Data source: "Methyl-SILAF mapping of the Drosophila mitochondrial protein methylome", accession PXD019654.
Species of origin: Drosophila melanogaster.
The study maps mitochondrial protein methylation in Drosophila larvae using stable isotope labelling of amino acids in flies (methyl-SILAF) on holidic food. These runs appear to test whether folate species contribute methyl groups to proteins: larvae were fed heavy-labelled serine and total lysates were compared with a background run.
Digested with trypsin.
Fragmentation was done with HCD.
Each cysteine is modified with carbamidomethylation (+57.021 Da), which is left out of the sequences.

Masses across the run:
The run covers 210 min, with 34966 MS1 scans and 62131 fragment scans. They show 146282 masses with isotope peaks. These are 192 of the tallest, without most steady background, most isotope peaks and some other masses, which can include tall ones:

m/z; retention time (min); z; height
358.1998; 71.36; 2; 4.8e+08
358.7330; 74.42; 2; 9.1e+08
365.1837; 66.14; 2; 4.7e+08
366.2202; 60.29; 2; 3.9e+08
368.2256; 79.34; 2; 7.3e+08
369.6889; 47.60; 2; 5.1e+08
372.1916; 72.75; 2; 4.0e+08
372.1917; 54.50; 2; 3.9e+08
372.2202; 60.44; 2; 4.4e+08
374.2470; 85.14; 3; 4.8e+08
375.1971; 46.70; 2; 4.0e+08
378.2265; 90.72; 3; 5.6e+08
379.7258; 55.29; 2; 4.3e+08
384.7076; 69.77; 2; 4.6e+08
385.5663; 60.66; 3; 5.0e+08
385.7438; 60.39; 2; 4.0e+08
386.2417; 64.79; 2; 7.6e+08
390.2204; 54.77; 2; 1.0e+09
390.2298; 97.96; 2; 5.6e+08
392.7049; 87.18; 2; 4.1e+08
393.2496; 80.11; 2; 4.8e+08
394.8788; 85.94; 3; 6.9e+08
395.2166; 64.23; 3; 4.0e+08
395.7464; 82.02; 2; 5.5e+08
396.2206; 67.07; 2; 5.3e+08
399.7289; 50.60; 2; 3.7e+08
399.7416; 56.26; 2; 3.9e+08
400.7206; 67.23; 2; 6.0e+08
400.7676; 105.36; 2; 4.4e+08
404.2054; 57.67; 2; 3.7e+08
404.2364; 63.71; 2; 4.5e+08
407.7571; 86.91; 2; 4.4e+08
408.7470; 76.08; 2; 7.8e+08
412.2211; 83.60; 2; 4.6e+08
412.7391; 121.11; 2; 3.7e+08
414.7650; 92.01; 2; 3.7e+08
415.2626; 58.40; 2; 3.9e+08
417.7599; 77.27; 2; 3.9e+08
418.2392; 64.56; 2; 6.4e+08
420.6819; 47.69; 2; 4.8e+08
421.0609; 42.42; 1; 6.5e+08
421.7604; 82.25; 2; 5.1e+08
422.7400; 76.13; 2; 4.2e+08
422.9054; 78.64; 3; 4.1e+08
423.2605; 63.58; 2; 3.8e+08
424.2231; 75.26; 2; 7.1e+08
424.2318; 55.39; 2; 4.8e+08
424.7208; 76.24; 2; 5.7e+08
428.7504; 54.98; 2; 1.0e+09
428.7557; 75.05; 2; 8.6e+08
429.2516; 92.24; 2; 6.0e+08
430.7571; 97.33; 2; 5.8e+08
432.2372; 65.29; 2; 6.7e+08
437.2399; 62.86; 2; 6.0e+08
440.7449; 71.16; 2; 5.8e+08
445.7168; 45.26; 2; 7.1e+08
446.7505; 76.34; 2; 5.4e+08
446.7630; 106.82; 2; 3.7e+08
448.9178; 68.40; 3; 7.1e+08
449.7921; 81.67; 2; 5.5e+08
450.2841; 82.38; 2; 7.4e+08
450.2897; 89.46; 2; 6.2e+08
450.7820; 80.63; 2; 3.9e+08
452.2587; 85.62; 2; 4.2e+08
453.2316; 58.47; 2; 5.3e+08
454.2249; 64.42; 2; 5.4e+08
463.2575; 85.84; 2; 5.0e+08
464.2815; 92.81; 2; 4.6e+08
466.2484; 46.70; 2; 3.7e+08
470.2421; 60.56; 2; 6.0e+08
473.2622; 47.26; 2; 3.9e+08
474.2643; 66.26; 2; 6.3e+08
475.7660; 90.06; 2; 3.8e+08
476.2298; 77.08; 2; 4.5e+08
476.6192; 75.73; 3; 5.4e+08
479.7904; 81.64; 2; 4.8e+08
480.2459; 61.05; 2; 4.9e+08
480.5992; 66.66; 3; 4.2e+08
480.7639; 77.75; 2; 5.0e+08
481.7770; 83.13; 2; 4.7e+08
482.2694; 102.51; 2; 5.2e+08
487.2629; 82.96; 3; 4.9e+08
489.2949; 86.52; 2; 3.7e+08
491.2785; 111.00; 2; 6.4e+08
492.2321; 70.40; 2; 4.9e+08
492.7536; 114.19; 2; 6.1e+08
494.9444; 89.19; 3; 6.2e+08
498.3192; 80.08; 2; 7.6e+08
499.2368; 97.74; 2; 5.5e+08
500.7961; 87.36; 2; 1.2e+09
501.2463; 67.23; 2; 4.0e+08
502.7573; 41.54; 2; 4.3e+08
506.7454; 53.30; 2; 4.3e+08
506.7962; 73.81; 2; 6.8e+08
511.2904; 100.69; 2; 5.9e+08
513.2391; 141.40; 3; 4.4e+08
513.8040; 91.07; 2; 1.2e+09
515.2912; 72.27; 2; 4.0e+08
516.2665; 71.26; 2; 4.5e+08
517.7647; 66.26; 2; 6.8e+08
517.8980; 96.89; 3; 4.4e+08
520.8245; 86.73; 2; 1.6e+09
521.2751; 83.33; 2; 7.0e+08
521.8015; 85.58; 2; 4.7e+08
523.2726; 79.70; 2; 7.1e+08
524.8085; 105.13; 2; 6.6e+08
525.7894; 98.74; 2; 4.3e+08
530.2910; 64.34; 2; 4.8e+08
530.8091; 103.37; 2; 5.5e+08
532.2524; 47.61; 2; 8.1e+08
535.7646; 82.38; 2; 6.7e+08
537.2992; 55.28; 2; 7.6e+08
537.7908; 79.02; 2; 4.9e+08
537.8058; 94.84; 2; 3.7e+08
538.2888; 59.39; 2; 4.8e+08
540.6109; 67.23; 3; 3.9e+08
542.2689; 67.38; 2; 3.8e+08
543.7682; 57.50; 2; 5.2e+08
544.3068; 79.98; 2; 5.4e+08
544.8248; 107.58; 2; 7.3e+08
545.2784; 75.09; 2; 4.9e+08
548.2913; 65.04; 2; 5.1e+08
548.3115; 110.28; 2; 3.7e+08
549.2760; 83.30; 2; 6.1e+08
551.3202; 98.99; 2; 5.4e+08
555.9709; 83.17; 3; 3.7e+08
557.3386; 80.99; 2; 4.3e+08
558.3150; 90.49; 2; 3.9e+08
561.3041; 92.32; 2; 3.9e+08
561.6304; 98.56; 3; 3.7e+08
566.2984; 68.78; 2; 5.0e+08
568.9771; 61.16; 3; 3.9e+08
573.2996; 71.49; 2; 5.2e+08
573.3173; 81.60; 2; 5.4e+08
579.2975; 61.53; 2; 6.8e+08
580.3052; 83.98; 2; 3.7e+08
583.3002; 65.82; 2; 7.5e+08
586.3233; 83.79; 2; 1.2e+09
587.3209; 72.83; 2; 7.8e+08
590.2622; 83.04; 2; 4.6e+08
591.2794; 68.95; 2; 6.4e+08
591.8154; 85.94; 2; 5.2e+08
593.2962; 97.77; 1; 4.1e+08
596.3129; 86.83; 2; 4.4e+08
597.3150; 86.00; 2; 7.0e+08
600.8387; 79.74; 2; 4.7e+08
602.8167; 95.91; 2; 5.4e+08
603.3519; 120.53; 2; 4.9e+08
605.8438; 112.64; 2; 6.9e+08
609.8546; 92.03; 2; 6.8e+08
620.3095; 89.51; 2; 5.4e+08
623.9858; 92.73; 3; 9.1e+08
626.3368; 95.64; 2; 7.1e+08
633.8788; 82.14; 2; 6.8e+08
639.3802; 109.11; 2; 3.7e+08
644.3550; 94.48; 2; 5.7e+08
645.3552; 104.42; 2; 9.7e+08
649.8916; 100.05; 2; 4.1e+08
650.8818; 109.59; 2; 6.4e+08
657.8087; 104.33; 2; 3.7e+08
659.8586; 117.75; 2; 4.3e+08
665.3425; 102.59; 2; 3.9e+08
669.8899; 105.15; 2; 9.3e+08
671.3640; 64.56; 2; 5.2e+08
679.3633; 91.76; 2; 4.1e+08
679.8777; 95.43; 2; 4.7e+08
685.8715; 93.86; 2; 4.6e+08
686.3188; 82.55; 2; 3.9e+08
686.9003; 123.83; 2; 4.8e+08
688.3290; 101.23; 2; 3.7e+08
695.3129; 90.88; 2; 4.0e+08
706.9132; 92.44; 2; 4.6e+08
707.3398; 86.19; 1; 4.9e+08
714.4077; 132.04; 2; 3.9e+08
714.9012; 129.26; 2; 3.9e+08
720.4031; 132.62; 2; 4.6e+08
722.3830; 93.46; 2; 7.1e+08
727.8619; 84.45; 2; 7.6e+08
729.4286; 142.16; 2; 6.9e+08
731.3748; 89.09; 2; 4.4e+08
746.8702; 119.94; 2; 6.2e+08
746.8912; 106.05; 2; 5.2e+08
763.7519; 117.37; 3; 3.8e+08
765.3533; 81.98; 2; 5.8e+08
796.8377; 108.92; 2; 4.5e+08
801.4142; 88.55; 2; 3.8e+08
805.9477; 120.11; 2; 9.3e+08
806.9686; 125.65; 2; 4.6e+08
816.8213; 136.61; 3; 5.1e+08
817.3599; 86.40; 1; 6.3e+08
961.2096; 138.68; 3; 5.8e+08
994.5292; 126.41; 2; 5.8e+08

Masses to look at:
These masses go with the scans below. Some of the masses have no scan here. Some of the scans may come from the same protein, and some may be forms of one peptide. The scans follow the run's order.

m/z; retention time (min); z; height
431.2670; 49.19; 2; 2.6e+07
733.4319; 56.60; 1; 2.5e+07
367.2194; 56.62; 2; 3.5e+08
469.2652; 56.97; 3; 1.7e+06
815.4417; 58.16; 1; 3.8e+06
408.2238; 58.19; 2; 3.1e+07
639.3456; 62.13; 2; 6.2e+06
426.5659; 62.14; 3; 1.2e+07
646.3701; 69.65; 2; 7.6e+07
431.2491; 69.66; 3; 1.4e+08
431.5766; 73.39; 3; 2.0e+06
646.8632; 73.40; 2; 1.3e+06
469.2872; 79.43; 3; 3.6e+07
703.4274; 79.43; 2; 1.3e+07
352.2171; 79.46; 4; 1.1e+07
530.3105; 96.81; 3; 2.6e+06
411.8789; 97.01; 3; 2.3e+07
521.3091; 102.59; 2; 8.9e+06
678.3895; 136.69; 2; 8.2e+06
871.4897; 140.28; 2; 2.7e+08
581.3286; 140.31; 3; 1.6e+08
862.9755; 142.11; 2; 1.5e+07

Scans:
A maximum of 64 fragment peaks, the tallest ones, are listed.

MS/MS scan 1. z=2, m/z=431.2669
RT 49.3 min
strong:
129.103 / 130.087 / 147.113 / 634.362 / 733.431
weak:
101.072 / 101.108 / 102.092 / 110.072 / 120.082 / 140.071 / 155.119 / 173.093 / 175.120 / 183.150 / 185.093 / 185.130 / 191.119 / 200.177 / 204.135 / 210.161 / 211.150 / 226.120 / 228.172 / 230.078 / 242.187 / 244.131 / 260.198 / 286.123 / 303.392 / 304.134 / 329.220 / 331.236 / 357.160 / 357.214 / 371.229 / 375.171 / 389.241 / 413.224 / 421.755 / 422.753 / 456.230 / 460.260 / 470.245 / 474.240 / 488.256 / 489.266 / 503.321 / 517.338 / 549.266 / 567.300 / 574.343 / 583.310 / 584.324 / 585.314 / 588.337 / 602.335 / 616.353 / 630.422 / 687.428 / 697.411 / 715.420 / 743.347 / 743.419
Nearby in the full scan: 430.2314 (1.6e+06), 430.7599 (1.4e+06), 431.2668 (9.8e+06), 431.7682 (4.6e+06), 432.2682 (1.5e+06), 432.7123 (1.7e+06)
Annotated peaks:
- 147.113: y1 +K
- 260.198: y2 +L
- 331.236: y3 +A
- 503.321: y5 +AT
- 634.362: y6 +M
- 733.431: y7 +V
- 228.172: b2 +KV
- 602.335: b6
- 715.420: b7 +L
- 129.103: y1-18
- 130.087: y1-17
- 242.187: y2-18
- 616.353: y6-18
- 210.161: b2-18
- 413.224: b4-17
- 584.324: b6-18
- 585.314: b6-17
- 697.411: b7-18
- 101.108: a1
- 200.177: a2
- 574.343: a6
- 687.428: a7
- 422.753: precursor-17^2+
- 173.093: int(AT)
- 185.130: int(AL)
- 226.120: int(ATA-18)
- 244.131: int(ATA)
- 286.123: int(MAT-18)
- 304.134: int(MAT)
- 357.214: int(ATAL)
- 375.171: int(MATA)
ID: KVMATALK (99%)

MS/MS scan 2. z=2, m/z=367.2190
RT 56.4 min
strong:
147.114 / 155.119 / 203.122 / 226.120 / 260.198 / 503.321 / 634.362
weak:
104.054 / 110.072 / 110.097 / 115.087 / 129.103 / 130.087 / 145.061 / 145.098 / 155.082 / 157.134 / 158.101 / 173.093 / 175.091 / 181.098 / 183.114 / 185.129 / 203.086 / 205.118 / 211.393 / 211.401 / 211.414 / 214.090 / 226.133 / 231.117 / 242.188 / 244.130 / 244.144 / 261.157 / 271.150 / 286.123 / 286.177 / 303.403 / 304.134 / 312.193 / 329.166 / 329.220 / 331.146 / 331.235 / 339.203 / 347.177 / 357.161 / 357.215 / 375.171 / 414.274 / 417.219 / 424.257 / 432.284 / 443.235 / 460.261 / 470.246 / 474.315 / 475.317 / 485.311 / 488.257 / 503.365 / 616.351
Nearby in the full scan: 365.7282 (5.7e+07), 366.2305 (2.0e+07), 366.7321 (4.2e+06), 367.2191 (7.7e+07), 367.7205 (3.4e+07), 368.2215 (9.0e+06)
Relative to scan 1, the neutral mass is about 128.10 Da lighter. The peaks in common include that scan's y1, y2, y3, y5 and y6.
Annotated peaks:
- 147.114: y1 +K
- 260.198: y2 +L
- 331.235: y3 +A
- 432.284: y4 +T
- 503.321: y5 +A
- 634.362: y6 +M
- 231.117: b2 +VM
- 129.103: y1-18
- 130.087: y1-17
- 242.188: y2-18
- 414.274: y4-18
- 485.311: y5-18
- 616.351: y6-18
- 203.122: a2
- 145.098: int(AT-28)
- 155.082: int(AT-18)
- 157.134: int(AL-28)
- 173.093: int(AT)
- 175.091: int(MA-28)
- 185.129: int(AL)
- 203.086: int(MA)
- 226.120: int(ATA-18)
- 244.130: int(ATA)
- 286.123: int(MAT-18)
- 286.177: int(TAL)
- 304.134: int(MAT)
- 357.215: int(ATAL)
- 375.171: int(MATA)
- 104.054: Imm-M
ID: VMATALK (99%)

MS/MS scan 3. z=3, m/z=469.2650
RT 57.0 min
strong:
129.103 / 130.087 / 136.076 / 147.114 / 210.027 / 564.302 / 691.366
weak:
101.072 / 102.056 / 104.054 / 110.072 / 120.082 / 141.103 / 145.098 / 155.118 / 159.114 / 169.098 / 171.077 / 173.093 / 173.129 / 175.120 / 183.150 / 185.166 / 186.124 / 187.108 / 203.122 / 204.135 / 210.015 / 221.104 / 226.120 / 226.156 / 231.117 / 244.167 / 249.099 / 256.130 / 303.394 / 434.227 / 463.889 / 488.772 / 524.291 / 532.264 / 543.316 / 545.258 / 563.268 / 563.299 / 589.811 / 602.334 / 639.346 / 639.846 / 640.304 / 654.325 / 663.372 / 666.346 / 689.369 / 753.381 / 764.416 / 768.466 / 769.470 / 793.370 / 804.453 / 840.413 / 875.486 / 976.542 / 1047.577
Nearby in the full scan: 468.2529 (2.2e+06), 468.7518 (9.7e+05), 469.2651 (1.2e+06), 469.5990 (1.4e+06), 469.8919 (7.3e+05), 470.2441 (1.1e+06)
Compared with scan 1, the neutral mass is about 544.25 Da heavier. Shared peaks include scan 1's b6 and y1. Shifted by that mass: that scan's y2 to 804.453 (y7 here), y3 to 875.486 (y8 here), y5 to 1047.577 (y10 here).
Annotated peaks:
- 147.114: y1 +K
- 434.227: y4 +ASE
- 563.268: y5 +E
- 691.366: y6 +K
- 804.453: y7 +L
- 875.486: y8 +A
- 976.542: y9 +T
- 488.772: y9^2+
- 1047.577: y10 +A
- 524.291: y10^2+
- 589.811: y11^2+ +M
- 639.346: y12^2+ +V
- 602.334: b6
- 129.103: y1-18
- 130.087: y1-17
- 173.093: y3-18^2+
- 545.258: y5-18
- 102.056: Imm-E
- 104.054: Imm-M
- 639.846: y12^2+ iso1
ID: KVMATALKEASEK (99%)

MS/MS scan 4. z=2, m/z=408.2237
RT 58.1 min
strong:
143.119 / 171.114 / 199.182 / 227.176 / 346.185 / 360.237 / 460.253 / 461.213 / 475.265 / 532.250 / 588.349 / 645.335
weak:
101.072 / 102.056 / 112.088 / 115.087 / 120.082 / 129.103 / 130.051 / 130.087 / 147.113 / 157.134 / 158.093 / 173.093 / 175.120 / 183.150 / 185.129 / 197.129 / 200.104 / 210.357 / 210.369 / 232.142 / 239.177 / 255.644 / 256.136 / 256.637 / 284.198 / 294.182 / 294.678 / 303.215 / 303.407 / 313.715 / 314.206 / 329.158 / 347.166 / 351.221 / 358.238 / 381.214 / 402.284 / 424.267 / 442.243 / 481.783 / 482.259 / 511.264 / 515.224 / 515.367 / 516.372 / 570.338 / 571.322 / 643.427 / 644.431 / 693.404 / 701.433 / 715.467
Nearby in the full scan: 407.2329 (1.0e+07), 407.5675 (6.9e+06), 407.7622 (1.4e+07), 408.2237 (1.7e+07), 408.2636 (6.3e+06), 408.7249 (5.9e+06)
Annotated peaks:
- 175.120: y1 +R
- 232.142: y2 +G
- 346.185: y3 +N
- 461.213: y4 +D
- 532.250: y5 +A
- 645.335: y6 +L
- 171.114: b2 +GL
- 284.198: b3 +L
- 158.093: y1-17
- 329.158: y3-17
- 515.224: y5-17
- 143.119: a2
- 157.134: int(LA-28)
- 185.129: int(LA)
- 199.182: int(LL-28)
- 227.176: int(LL)
- 112.088: Imm-R-17
ID: GLLADNGR (99%)

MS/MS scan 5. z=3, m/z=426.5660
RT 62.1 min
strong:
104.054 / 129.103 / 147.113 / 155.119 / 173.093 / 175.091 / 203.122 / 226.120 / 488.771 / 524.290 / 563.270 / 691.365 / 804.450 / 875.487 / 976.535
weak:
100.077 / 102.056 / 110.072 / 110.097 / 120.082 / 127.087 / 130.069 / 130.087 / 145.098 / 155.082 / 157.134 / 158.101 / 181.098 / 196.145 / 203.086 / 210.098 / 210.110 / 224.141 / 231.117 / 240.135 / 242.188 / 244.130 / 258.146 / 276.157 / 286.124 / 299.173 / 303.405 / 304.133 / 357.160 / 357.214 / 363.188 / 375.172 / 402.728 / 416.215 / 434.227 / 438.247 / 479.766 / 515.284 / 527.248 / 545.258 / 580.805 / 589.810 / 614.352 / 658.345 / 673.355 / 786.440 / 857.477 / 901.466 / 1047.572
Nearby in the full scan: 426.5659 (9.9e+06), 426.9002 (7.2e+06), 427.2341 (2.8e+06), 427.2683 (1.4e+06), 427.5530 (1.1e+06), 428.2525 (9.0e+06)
Compared with scan 3, the neutral mass is about 128.10 Da lighter. Recurring here: scan 3's y6, y7, y8, y9, y9^2+, y10, y10^2+ and y11^2+.
Annotated peaks:
- 147.113: y1 +K
- 276.157: y2 +E
- 363.188: y3 +S
- 434.227: y4 +A
- 563.270: y5 +E
- 691.365: y6 +K
- 804.450: y7 +L
- 402.728: y7^2+
- 875.487: y8 +A
- 438.247: y8^2+
- 976.535: y9 +T
- 488.771: y9^2+
- 1047.572: y10 +A
- 524.290: y10^2+
- 589.810: y11^2+ +M
- 231.117: b2 +VM
- 129.103: y1-18
- 130.087: y1-17
- 258.146: y2-18
- 130.069: y2-17^2+
- 173.093: y3-18^2+
- 416.215: y4-18
- 545.258: y5-18
- 673.355: y6-18
- 786.440: y7-18
- 857.477: y8-18
- 479.766: y9-18^2+
- 515.284: y10-18^2+
- 580.805: y11-18^2+
- 203.122: a2
- 175.091: int(MA-28)
- 203.086: int(MA)
- 226.120: int(ATA-18)
- 242.188: int(LK)
- 244.130: int(ATA)
- 286.124: int(MAT-18)
- 304.133: int(MAT)
- 357.214: int(ATAL)
- 375.172: int(MATA)
- 102.056: Imm-E
- 104.054: Imm-M
ID: VMATALKEASEK (99%)

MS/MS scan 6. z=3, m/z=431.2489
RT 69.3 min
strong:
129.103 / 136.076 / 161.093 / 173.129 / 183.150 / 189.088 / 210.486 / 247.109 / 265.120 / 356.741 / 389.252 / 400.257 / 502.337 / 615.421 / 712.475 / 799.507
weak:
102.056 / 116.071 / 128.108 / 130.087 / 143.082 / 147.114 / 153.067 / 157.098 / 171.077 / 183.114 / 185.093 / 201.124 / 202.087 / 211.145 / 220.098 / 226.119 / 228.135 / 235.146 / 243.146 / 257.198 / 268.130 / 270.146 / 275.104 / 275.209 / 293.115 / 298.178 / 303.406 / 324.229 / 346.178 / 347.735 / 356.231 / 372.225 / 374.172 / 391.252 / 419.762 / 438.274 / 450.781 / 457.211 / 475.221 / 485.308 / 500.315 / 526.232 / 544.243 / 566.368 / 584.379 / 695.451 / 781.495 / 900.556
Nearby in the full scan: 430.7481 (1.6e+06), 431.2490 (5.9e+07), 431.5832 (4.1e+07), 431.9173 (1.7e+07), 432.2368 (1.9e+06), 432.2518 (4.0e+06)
Annotated peaks:
- 147.114: y1 +K
- 275.209: y2 +K
- 389.252: y3 +N
- 502.337: y4 +I
- 615.421: y5 +I
- 712.475: y6 +P
- 356.741: y6^2+
- 799.507: y7 +S
- 400.257: y7^2+
- 900.556: y8 +T
- 450.781: y8^2+
- 500.315: y9^2+ +V
- 293.115: b2 +EY
- 129.103: y1-18
- 130.087: y1-17
- 257.198: y2-18
- 372.225: y3-17
- 485.308: y4-17
- 695.451: y6-17
- 781.495: y7-18
- 391.252: y7-18^2+
- 275.104: b2-18
- 374.172: b3-18
- 475.221: b4-18
- 102.056: a1
- 265.120: a2
- 157.098: int(SP-28)
- 161.093: int(TS-28)
- 171.077: int(TS-18)
- 173.129: int(VT-28)
- 183.114: int(VT-18)
- 183.150: int(PI-28)
- 185.093: int(SP)
- 189.088: int(TS)
- 201.124: int(VT)
- 211.145: int(PI)
- 228.135: int(IN)
- 243.146: int(NK)
- 298.178: int(SPI)
- 324.229: int(PII)
- 356.231: int(INK)
- 438.274: int(PIIN)
- 566.368: int(PIINK)
- 136.076: Imm-Y
ID: EYVTSPIINKK (99%)

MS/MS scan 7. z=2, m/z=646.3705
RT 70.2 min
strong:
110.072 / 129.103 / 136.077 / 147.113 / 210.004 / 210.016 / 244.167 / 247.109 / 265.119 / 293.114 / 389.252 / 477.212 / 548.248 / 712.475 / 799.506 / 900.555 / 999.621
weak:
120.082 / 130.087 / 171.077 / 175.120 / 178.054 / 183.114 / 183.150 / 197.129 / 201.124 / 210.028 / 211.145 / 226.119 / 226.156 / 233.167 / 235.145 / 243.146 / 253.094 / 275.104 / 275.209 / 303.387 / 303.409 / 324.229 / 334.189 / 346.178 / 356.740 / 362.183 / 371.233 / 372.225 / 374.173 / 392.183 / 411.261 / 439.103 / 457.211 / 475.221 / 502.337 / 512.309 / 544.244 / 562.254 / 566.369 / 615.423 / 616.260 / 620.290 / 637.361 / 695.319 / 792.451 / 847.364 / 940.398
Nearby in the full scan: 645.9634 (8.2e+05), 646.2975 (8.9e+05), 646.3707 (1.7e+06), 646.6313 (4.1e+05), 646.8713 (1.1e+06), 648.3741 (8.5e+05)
The same neutral mass as scan 6, at another charge. Recurring here: that scan's y2, y3, y4, y5, y6, y6^2+, y7 and y8.
Annotated peaks:
- 147.113: y1 +K
- 275.209: y2 +K
- 389.252: y3 +N
- 502.337: y4 +I
- 615.423: y5 +I
- 712.475: y6 +P
- 356.740: y6^2+
- 799.506: y7 +S
- 900.555: y8 +T
- 999.621: y9 +V
- 293.114: b2 +EY
- 392.183: b3 +V
- 129.103: y1-18
- 130.087: y1-17
- 372.225: y3-17
- 275.104: b2-18
- 374.173: b3-18
- 475.221: b4-18
- 562.254: b5-18
- 265.119: a2
- 637.361: precursor-18^2+
- 183.114: int(VT-18)
- 183.150: int(PI-28)
- 201.124: int(VT)
- 211.145: int(PI)
- 243.146: int(NK)
- 324.229: int(PII)
- 411.261: int(SPII)
- 566.369: int(PIINK)
- 136.077: Imm-Y
ID: EYVTSPIINKK (99%)

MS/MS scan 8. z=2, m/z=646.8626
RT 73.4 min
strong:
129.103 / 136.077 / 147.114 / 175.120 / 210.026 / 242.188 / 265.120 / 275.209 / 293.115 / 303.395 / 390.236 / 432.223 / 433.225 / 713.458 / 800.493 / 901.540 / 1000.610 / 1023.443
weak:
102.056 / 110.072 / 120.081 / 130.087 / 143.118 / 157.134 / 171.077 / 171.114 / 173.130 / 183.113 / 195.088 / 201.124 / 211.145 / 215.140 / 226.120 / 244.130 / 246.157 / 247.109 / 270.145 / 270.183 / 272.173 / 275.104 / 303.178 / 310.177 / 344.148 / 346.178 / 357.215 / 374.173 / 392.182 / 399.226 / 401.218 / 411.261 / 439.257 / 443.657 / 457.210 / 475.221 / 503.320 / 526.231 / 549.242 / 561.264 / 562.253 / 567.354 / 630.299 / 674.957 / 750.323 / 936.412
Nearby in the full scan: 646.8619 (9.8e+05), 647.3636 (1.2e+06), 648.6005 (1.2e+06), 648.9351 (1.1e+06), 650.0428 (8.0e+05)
Against scan 7, the neutral mass is about 0.98 Da heavier. The peaks in common include that scan's b2, b3, y1 and y2. Shifted by that mass: scan 7's y3 to 390.236, y4 to 503.320, y6 to 713.458, y7 to 800.493, y8 to 901.540.
Annotated peaks:
- 147.114: y1 +K
- 275.209: y2 +K
- 390.236: y3 +N(+0.98)
- 503.320: y4 +I
- 713.458: y6 +PI
- 800.493: y7 +S
- 901.540: y8 +T
- 1000.610: y9 +V
- 293.115: b2 +EY
- 392.182: b3 +V
- 129.103: y1-18
- 130.087: y1-17
- 275.104: b2-18
- 374.173: b3-18
- 475.221: b4-18
- 562.253: b5-18
- 102.056: a1
- 265.120: a2
- 173.130: int(VT-28)
- 183.113: int(VT-18)
- 201.124: int(VT)
- 211.145: int(PI)
- 244.130: int(N(+0.98)K)
- 357.215: int(IN(+0.98)K)
- 399.226: int(TSPI)
- 411.261: int(SPII)
- 439.257: int(PIIN(+0.98))
- 567.354: int(PIIN(+0.98)K)
- 136.077: Imm-Y
ID: EYVTSPIIN(+0.98)KK (99%)

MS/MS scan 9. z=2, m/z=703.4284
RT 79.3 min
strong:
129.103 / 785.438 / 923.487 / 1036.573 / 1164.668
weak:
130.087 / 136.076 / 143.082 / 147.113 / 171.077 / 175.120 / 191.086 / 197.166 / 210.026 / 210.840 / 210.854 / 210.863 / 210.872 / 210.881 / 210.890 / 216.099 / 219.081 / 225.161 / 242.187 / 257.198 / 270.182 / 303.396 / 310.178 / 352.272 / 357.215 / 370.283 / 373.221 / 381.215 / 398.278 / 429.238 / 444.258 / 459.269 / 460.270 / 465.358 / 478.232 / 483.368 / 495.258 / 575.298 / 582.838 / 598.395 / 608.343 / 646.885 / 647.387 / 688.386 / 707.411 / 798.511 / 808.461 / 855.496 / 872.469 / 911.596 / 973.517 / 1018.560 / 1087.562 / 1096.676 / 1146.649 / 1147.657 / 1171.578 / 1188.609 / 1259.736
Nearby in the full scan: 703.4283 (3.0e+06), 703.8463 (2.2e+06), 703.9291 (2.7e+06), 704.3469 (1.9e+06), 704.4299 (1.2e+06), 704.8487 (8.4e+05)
Annotated peaks:
- 147.113: y1 +K
- 310.178: y2 +Y
- 381.215: y3 +A
- 495.258: y4 +N
- 608.343: y5 +I
- 707.411: y6 +V
- 808.461: y7 +T
- 923.487: y8 +D
- 1036.573: y9 +L
- 1164.668: y10 +K
- 582.838: y10^2+
- 646.885: y11^2+ +K
- 242.187: b2 +LK
- 370.283: b3 +K
- 483.368: b4 +L
- 598.395: b5 +D
- 798.511: b7 +TV
- 911.596: b8 +I
- 1096.676: b10 +NA
- 1259.736: b11 +Y
- 129.103: y1-18
- 130.087: y1-17
- 478.232: y4-17
- 1018.560: y9-18
- 1146.649: y10-18
- 225.161: b2-17
- 352.272: b3-18
- 465.358: b4-18
- 257.198: int(KK)
- 357.215: int(KLD)
- 429.238: int(LDTV)
- 136.076: Imm-Y
- 647.387: y11^2+ iso1
- 1147.657: y10-18 iso1
ID: LKKLDTVINAYK (99%)

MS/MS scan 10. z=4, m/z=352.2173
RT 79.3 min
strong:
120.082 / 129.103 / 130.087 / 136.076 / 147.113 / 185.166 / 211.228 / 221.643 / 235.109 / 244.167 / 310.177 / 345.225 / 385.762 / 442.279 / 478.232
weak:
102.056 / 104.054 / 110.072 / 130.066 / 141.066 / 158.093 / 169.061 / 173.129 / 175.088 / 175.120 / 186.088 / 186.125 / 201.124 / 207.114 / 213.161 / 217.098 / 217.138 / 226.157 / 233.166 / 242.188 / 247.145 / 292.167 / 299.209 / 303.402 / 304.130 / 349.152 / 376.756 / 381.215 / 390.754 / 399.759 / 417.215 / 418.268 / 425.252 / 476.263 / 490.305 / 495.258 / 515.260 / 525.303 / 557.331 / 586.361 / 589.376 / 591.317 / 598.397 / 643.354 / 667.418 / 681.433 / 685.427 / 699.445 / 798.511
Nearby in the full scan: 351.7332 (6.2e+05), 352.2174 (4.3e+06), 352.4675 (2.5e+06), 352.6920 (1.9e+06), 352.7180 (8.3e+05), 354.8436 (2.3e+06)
Same neutral mass as scan 9, in a different charge state and at about the same time. Shared peaks include that scan's b2, b5, b7, y1, y2, y3 and y4.
Annotated peaks:
- 147.113: y1 +K
- 310.177: y2 +Y
- 381.215: y3 +A
- 495.258: y4 +N
- 242.188: b2 +LK
- 598.397: b5 +KLD
- 699.445: b6 +T
- 798.511: b7 +V
- 399.759: b7^2+
- 129.103: y1-18
- 130.087: y1-17
- 292.167: y2-18
- 478.232: y4-17
- 591.317: y5-17
- 681.433: b6-18
- 390.754: b7-18^2+
- 349.152: int(NAY)
- 136.076: Imm-Y
ID: LKKLDTVINAYK (99%)

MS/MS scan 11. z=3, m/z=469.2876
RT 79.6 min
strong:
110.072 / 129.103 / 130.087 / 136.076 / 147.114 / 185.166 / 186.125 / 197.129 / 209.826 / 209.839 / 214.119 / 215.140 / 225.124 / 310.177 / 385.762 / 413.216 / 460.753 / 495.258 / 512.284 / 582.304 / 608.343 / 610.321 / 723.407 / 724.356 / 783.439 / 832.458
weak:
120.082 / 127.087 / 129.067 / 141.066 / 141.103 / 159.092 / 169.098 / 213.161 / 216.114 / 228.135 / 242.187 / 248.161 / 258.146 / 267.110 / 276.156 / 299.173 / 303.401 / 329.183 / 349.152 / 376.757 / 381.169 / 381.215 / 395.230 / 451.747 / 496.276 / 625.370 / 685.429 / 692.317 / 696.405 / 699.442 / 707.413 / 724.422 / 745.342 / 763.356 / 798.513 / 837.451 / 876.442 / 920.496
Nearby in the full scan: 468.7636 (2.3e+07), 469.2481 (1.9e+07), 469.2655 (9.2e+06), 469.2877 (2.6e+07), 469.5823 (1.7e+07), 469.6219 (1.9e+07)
Same neutral mass as scan 10, in a different charge state and at about the same time. Shared peaks include scan 10's b2, b6, b7, y1, y2, y3 and y4.
Annotated peaks:
- 147.114: y1 +K
- 310.177: y2 +Y
- 381.215: y3 +A
- 495.258: y4 +N
- 608.343: y5 +I
- 707.413: y6 +V
- 242.187: b2 +LK
- 699.442: b6
- 798.513: b7 +V
- 129.103: y1-18
- 130.087: y1-17
- 136.076: Imm-Y
ID: LKKLDTVINAYK (99%)
Probably co-isolated: ELGWHSALVHEK [z=3] - y2 276.156, y3 413.216, y4 512.284, y5 625.370, y6 696.405, y7 783.439, y8 920.496

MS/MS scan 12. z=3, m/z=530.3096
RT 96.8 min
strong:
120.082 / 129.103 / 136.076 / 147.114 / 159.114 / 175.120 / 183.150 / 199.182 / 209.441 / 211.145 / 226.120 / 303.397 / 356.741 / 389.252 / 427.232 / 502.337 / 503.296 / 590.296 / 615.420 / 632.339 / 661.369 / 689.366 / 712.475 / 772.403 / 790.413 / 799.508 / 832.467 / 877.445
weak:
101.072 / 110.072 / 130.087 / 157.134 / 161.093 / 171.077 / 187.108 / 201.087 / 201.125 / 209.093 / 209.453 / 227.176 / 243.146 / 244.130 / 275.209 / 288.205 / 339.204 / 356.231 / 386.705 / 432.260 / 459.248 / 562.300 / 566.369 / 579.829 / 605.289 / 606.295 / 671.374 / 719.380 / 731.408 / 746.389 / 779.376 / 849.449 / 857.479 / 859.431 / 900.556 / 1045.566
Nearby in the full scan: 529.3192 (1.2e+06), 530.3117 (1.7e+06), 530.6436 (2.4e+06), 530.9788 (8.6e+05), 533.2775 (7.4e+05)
Against scan 7, this peptide measures about 297.18 Da heavier. The peaks in common include that scan's y2, y3, y4, y5, y6, y6^2+, y7 and y8. Moved by the same mass: scan 7's b2 to 590.296 (b4 here), b3 to 689.366 (b5 here).
Annotated peaks:
- 147.114: y1 +K
- 275.209: y2 +K
- 389.252: y3 +N
- 502.337: y4 +I
- 615.420: y5 +I
- 712.475: y6 +P
- 356.741: y6^2+
- 799.508: y7 +S
- 900.556: y8 +T
- 427.232: b3 +(+27.99)-LRE
- 590.296: b4 +Y
- 689.366: b5 +V
- 790.413: b6 +T
- 877.445: b7 +S
- 129.103: y1-18
- 130.087: y1-17
- 772.403: b6-18
- 386.705: b6-18^2+
- 859.431: b7-18
- 562.300: a4
- 661.369: a5
- 849.449: a7
- 183.150: int(PI-28)
- 199.182: int(II-28)
- 201.125: int(VT)
- 211.145: int(PI)
- 227.176: int(II)
- 243.146: int(NK)
- 356.231: int(INK)
- 566.369: int(PIINK)
- 136.076: Imm-Y
ID: (+27.99)-LREYVTSPIINKK (75%)

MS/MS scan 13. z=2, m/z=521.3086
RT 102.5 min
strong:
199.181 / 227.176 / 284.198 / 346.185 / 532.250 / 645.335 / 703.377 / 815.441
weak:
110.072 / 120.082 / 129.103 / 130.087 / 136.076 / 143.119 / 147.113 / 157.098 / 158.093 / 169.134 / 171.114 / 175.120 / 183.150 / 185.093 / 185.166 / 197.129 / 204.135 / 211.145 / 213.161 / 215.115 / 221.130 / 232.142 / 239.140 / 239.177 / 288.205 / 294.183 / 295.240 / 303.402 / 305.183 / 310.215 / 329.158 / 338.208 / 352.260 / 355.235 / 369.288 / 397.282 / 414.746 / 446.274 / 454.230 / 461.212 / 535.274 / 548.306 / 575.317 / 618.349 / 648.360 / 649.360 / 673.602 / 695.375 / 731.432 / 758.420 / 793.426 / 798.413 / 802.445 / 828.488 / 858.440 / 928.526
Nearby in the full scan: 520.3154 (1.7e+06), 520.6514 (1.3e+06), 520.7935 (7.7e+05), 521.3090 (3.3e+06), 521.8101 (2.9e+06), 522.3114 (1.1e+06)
Relative to scan 4, the neutral mass is about 226.17 Da heavier. Shared peaks include scan 4's y1, y2, y3, y4, y5 and y6. Shifted by that mass: that scan's b2 to 397.282 (b4 here).
Annotated peaks:
- 175.120: y1 +R
- 232.142: y2 +G
- 346.185: y3 +N
- 461.212: y4 +D
- 532.250: y5 +A
- 645.335: y6 +L
- 758.420: y7 +L
- 815.441: y8 +G
- 928.526: y9 +L
- 227.176: b2 +LL
- 284.198: b3 +G
- 397.282: b4 +L
- 158.093: y1-17
- 215.115: y2-17
- 329.158: y3-17
- 798.413: y8-17
- 199.181: a2
- 369.288: a4
- 143.119: int(LG-28)
- 171.114: int(LG)
- 355.235: int(GLLA)
ID: LLGLLADNGR (99%)

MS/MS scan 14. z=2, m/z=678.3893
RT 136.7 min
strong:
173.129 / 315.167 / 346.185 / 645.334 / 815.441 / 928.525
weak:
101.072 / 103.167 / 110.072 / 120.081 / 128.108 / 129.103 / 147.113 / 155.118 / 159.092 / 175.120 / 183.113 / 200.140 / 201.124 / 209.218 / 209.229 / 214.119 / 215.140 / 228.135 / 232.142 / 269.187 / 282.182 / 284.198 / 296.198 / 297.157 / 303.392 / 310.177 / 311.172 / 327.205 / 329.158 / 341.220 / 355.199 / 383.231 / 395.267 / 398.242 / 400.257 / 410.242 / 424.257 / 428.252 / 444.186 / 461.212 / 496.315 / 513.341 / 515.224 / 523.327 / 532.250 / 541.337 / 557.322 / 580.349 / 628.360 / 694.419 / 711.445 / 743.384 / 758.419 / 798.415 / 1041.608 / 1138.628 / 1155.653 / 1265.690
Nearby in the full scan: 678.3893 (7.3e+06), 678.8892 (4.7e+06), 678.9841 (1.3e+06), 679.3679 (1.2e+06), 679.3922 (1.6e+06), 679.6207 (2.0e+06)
Relative to scan 13, the neutral mass is about 314.16 Da heavier. Recurring here: scan 13's y2, y3, y4, y5, y6, y7, y8 and y9. Moved by the same mass: scan 13's b2 to 541.337 (b5 here), b4 to 711.445 (b7 here).
Annotated peaks:
- 175.120: y1 +R
- 232.142: y2 +G
- 346.185: y3 +N
- 461.212: y4 +D
- 532.250: y5 +A
- 645.334: y6 +L
- 758.419: y7 +L
- 815.441: y8 +G
- 928.525: y9 +L
- 1041.608: y10 +L
- 1155.653: y11 +N
- 201.124: b2 +TV
- 315.167: b3 +N
- 428.252: b4 +L
- 541.337: b5 +L
- 711.445: b7 +GL
- 329.158: y3-17
- 444.186: y4-17
- 515.224: y5-17
- 798.415: y8-17
- 1138.628: y11-17
- 183.113: b2-18
- 297.157: b3-18
- 410.242: b4-18
- 523.327: b5-18
- 580.349: b6-18
- 694.419: b7-17
- 173.129: a2
- 400.257: a4
- 513.341: a5
- 200.140: int(NL-28)
- 214.119: int(VN)
- 228.135: int(NL)
- 284.198: int(LLG)
- 327.205: int(VNL)
- 341.220: int(NLL)
- 398.242: int(NLLG)
ID: TVNLLGLLADNGR (99%)

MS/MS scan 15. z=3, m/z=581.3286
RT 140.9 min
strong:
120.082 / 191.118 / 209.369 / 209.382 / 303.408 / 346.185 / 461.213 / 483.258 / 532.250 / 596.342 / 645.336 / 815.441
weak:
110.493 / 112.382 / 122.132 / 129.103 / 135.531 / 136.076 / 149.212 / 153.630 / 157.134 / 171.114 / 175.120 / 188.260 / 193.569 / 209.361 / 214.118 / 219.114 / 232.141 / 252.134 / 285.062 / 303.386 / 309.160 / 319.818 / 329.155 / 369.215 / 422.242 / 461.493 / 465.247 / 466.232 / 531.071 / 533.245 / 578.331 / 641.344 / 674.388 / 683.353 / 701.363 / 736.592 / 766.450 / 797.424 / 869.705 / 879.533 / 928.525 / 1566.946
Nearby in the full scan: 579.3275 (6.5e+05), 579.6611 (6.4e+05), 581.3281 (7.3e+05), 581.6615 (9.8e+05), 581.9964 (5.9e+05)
Against scan 14, the neutral mass is about 386.20 Da heavier. The peaks in common include scan 14's y1, y2, y3, y4, y5, y6, y8 and y9. Moved by the same mass: that scan's b3 to 701.363 (b7 here).
Annotated peaks:
- 175.120: y1 +R
- 232.141: y2 +G
- 346.185: y3 +N
- 461.213: y4 +D
- 532.250: y5 +A
- 645.336: y6 +L
- 815.441: y8 +GL
- 928.525: y9 +L
- 578.331: y11^2+ +NL
- 219.114: b2 +FA
- 701.363: b7
- 329.155: y3-17
- 683.353: b7-18
- 797.424: b8-17
- 191.118: a2
- 171.114: int(LG)
- 214.118: int(VN)
- 369.215: int(PATV)
- 483.258: int(PATVN)
- 596.342: int(PATVNL)
- 120.082: Imm-F
ID: FAPATVNLLGLLADNGR (99%)

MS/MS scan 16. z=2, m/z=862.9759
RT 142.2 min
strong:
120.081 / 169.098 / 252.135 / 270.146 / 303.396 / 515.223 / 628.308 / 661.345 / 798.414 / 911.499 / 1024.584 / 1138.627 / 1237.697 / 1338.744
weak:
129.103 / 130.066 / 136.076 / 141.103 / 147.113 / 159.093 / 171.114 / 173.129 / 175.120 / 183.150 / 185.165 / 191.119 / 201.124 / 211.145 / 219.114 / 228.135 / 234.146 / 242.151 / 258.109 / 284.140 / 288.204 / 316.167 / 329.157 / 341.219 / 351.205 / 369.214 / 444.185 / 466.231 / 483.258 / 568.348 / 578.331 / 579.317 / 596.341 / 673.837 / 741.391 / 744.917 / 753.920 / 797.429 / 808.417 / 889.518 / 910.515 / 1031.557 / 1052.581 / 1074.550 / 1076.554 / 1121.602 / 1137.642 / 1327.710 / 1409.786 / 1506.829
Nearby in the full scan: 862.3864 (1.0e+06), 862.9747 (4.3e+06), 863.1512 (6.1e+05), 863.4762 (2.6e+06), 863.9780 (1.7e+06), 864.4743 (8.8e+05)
Compared with scan 15, this peptide measures about 17.03 Da lighter. Recurring here: scan 15's b2 and y1. Shifted by that mass: that scan's y3 to 329.157, y4 to 444.185, y5 to 515.223, y6 to 628.308, y8 to 798.414.
Annotated peaks:
- 175.120: y1 +R
- 329.157: y3 +N(-17.03)G
- 444.185: y4 +D
- 515.223: y5 +A
- 628.308: y6 +L
- 741.391: y7 +L
- 798.414: y8 +G
- 911.499: y9 +L
- 1024.584: y10 +L
- 1138.627: y11 +N
- 1237.697: y12 +V
- 1338.744: y13 +T
- 1409.786: y14 +A
- 1506.829: y15 +P
- 753.920: y15^2+
- 219.114: b2 +FA
- 316.167: b3 +P
- 1121.602: y11-17
- 744.917: y15-18^2+
- 797.429: b8-17
- 910.515: b9-17
- 191.119: a2
- 141.103: int(AP-28)
- 169.098: int(AP)
- 171.114: int(LG)
- 173.129: int(TV-28)
- 201.124: int(TV)
- 228.135: int(NL)
- 252.135: int(PAT-18)
- 270.146: int(PAT)
- 341.219: int(NLL)
- 369.214: int(PATV)
- 483.258: int(PATVN)
- 596.341: int(PATVNL)
- 120.081: Imm-F
ID: FAPATVNLLGLLADN(-17.03)GR (75%)

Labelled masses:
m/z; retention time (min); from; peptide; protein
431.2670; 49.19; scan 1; KVMATALK; ATPsynO
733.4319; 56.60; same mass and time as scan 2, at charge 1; VMATALK; ATPsynO
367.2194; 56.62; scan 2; VMATALK; ATPsynO
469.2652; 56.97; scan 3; KVMATALKEASEK; ATPsynO
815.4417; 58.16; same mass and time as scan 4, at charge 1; GLLADNGR; ATPsynO
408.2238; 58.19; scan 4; GLLADNGR; ATPsynO
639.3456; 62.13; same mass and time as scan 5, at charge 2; VMATALKEASEK; ATPsynO
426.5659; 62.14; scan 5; VMATALKEASEK; ATPsynO
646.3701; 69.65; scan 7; EYVTSPIINKK; ATPsynO
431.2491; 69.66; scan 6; EYVTSPIINKK; ATPsynO
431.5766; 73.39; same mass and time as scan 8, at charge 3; EYVTSPIIN(+0.98)KK; ATPsynO
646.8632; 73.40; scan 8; EYVTSPIIN(+0.98)KK; ATPsynO
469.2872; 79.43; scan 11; LKKLDTVINAYK; ATPsynO
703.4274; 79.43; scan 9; LKKLDTVINAYK; ATPsynO
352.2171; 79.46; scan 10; LKKLDTVINAYK; ATPsynO
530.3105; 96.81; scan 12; (+27.99)-LREYVTSPIINKK (uncertain); ATPsynO, if the peptide is right
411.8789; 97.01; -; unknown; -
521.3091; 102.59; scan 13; LLGLLADNGR; ATPsynO
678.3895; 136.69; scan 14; TVNLLGLLADNGR; ATPsynO
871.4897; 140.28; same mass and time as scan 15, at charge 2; FAPATVNLLGLLADNGR; ATPsynO
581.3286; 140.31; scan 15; FAPATVNLLGLLADNGR; ATPsynO
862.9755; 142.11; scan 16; FAPATVNLLGLLADN(-17.03)GR (uncertain); ATPsynO, if the peptide is right

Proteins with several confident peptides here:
- Scans 1, 2, 3, 4, 5, 6, 7, 8, 9, 10, 11, 13, 14 and 15: 10 peptides of ATP synthase subunit O, mitochondrial (ATPsynO, Q24439). These scans cover residues 72-94 and 97-125 of its 209 residues. Scans 12 and 16 may belong here too.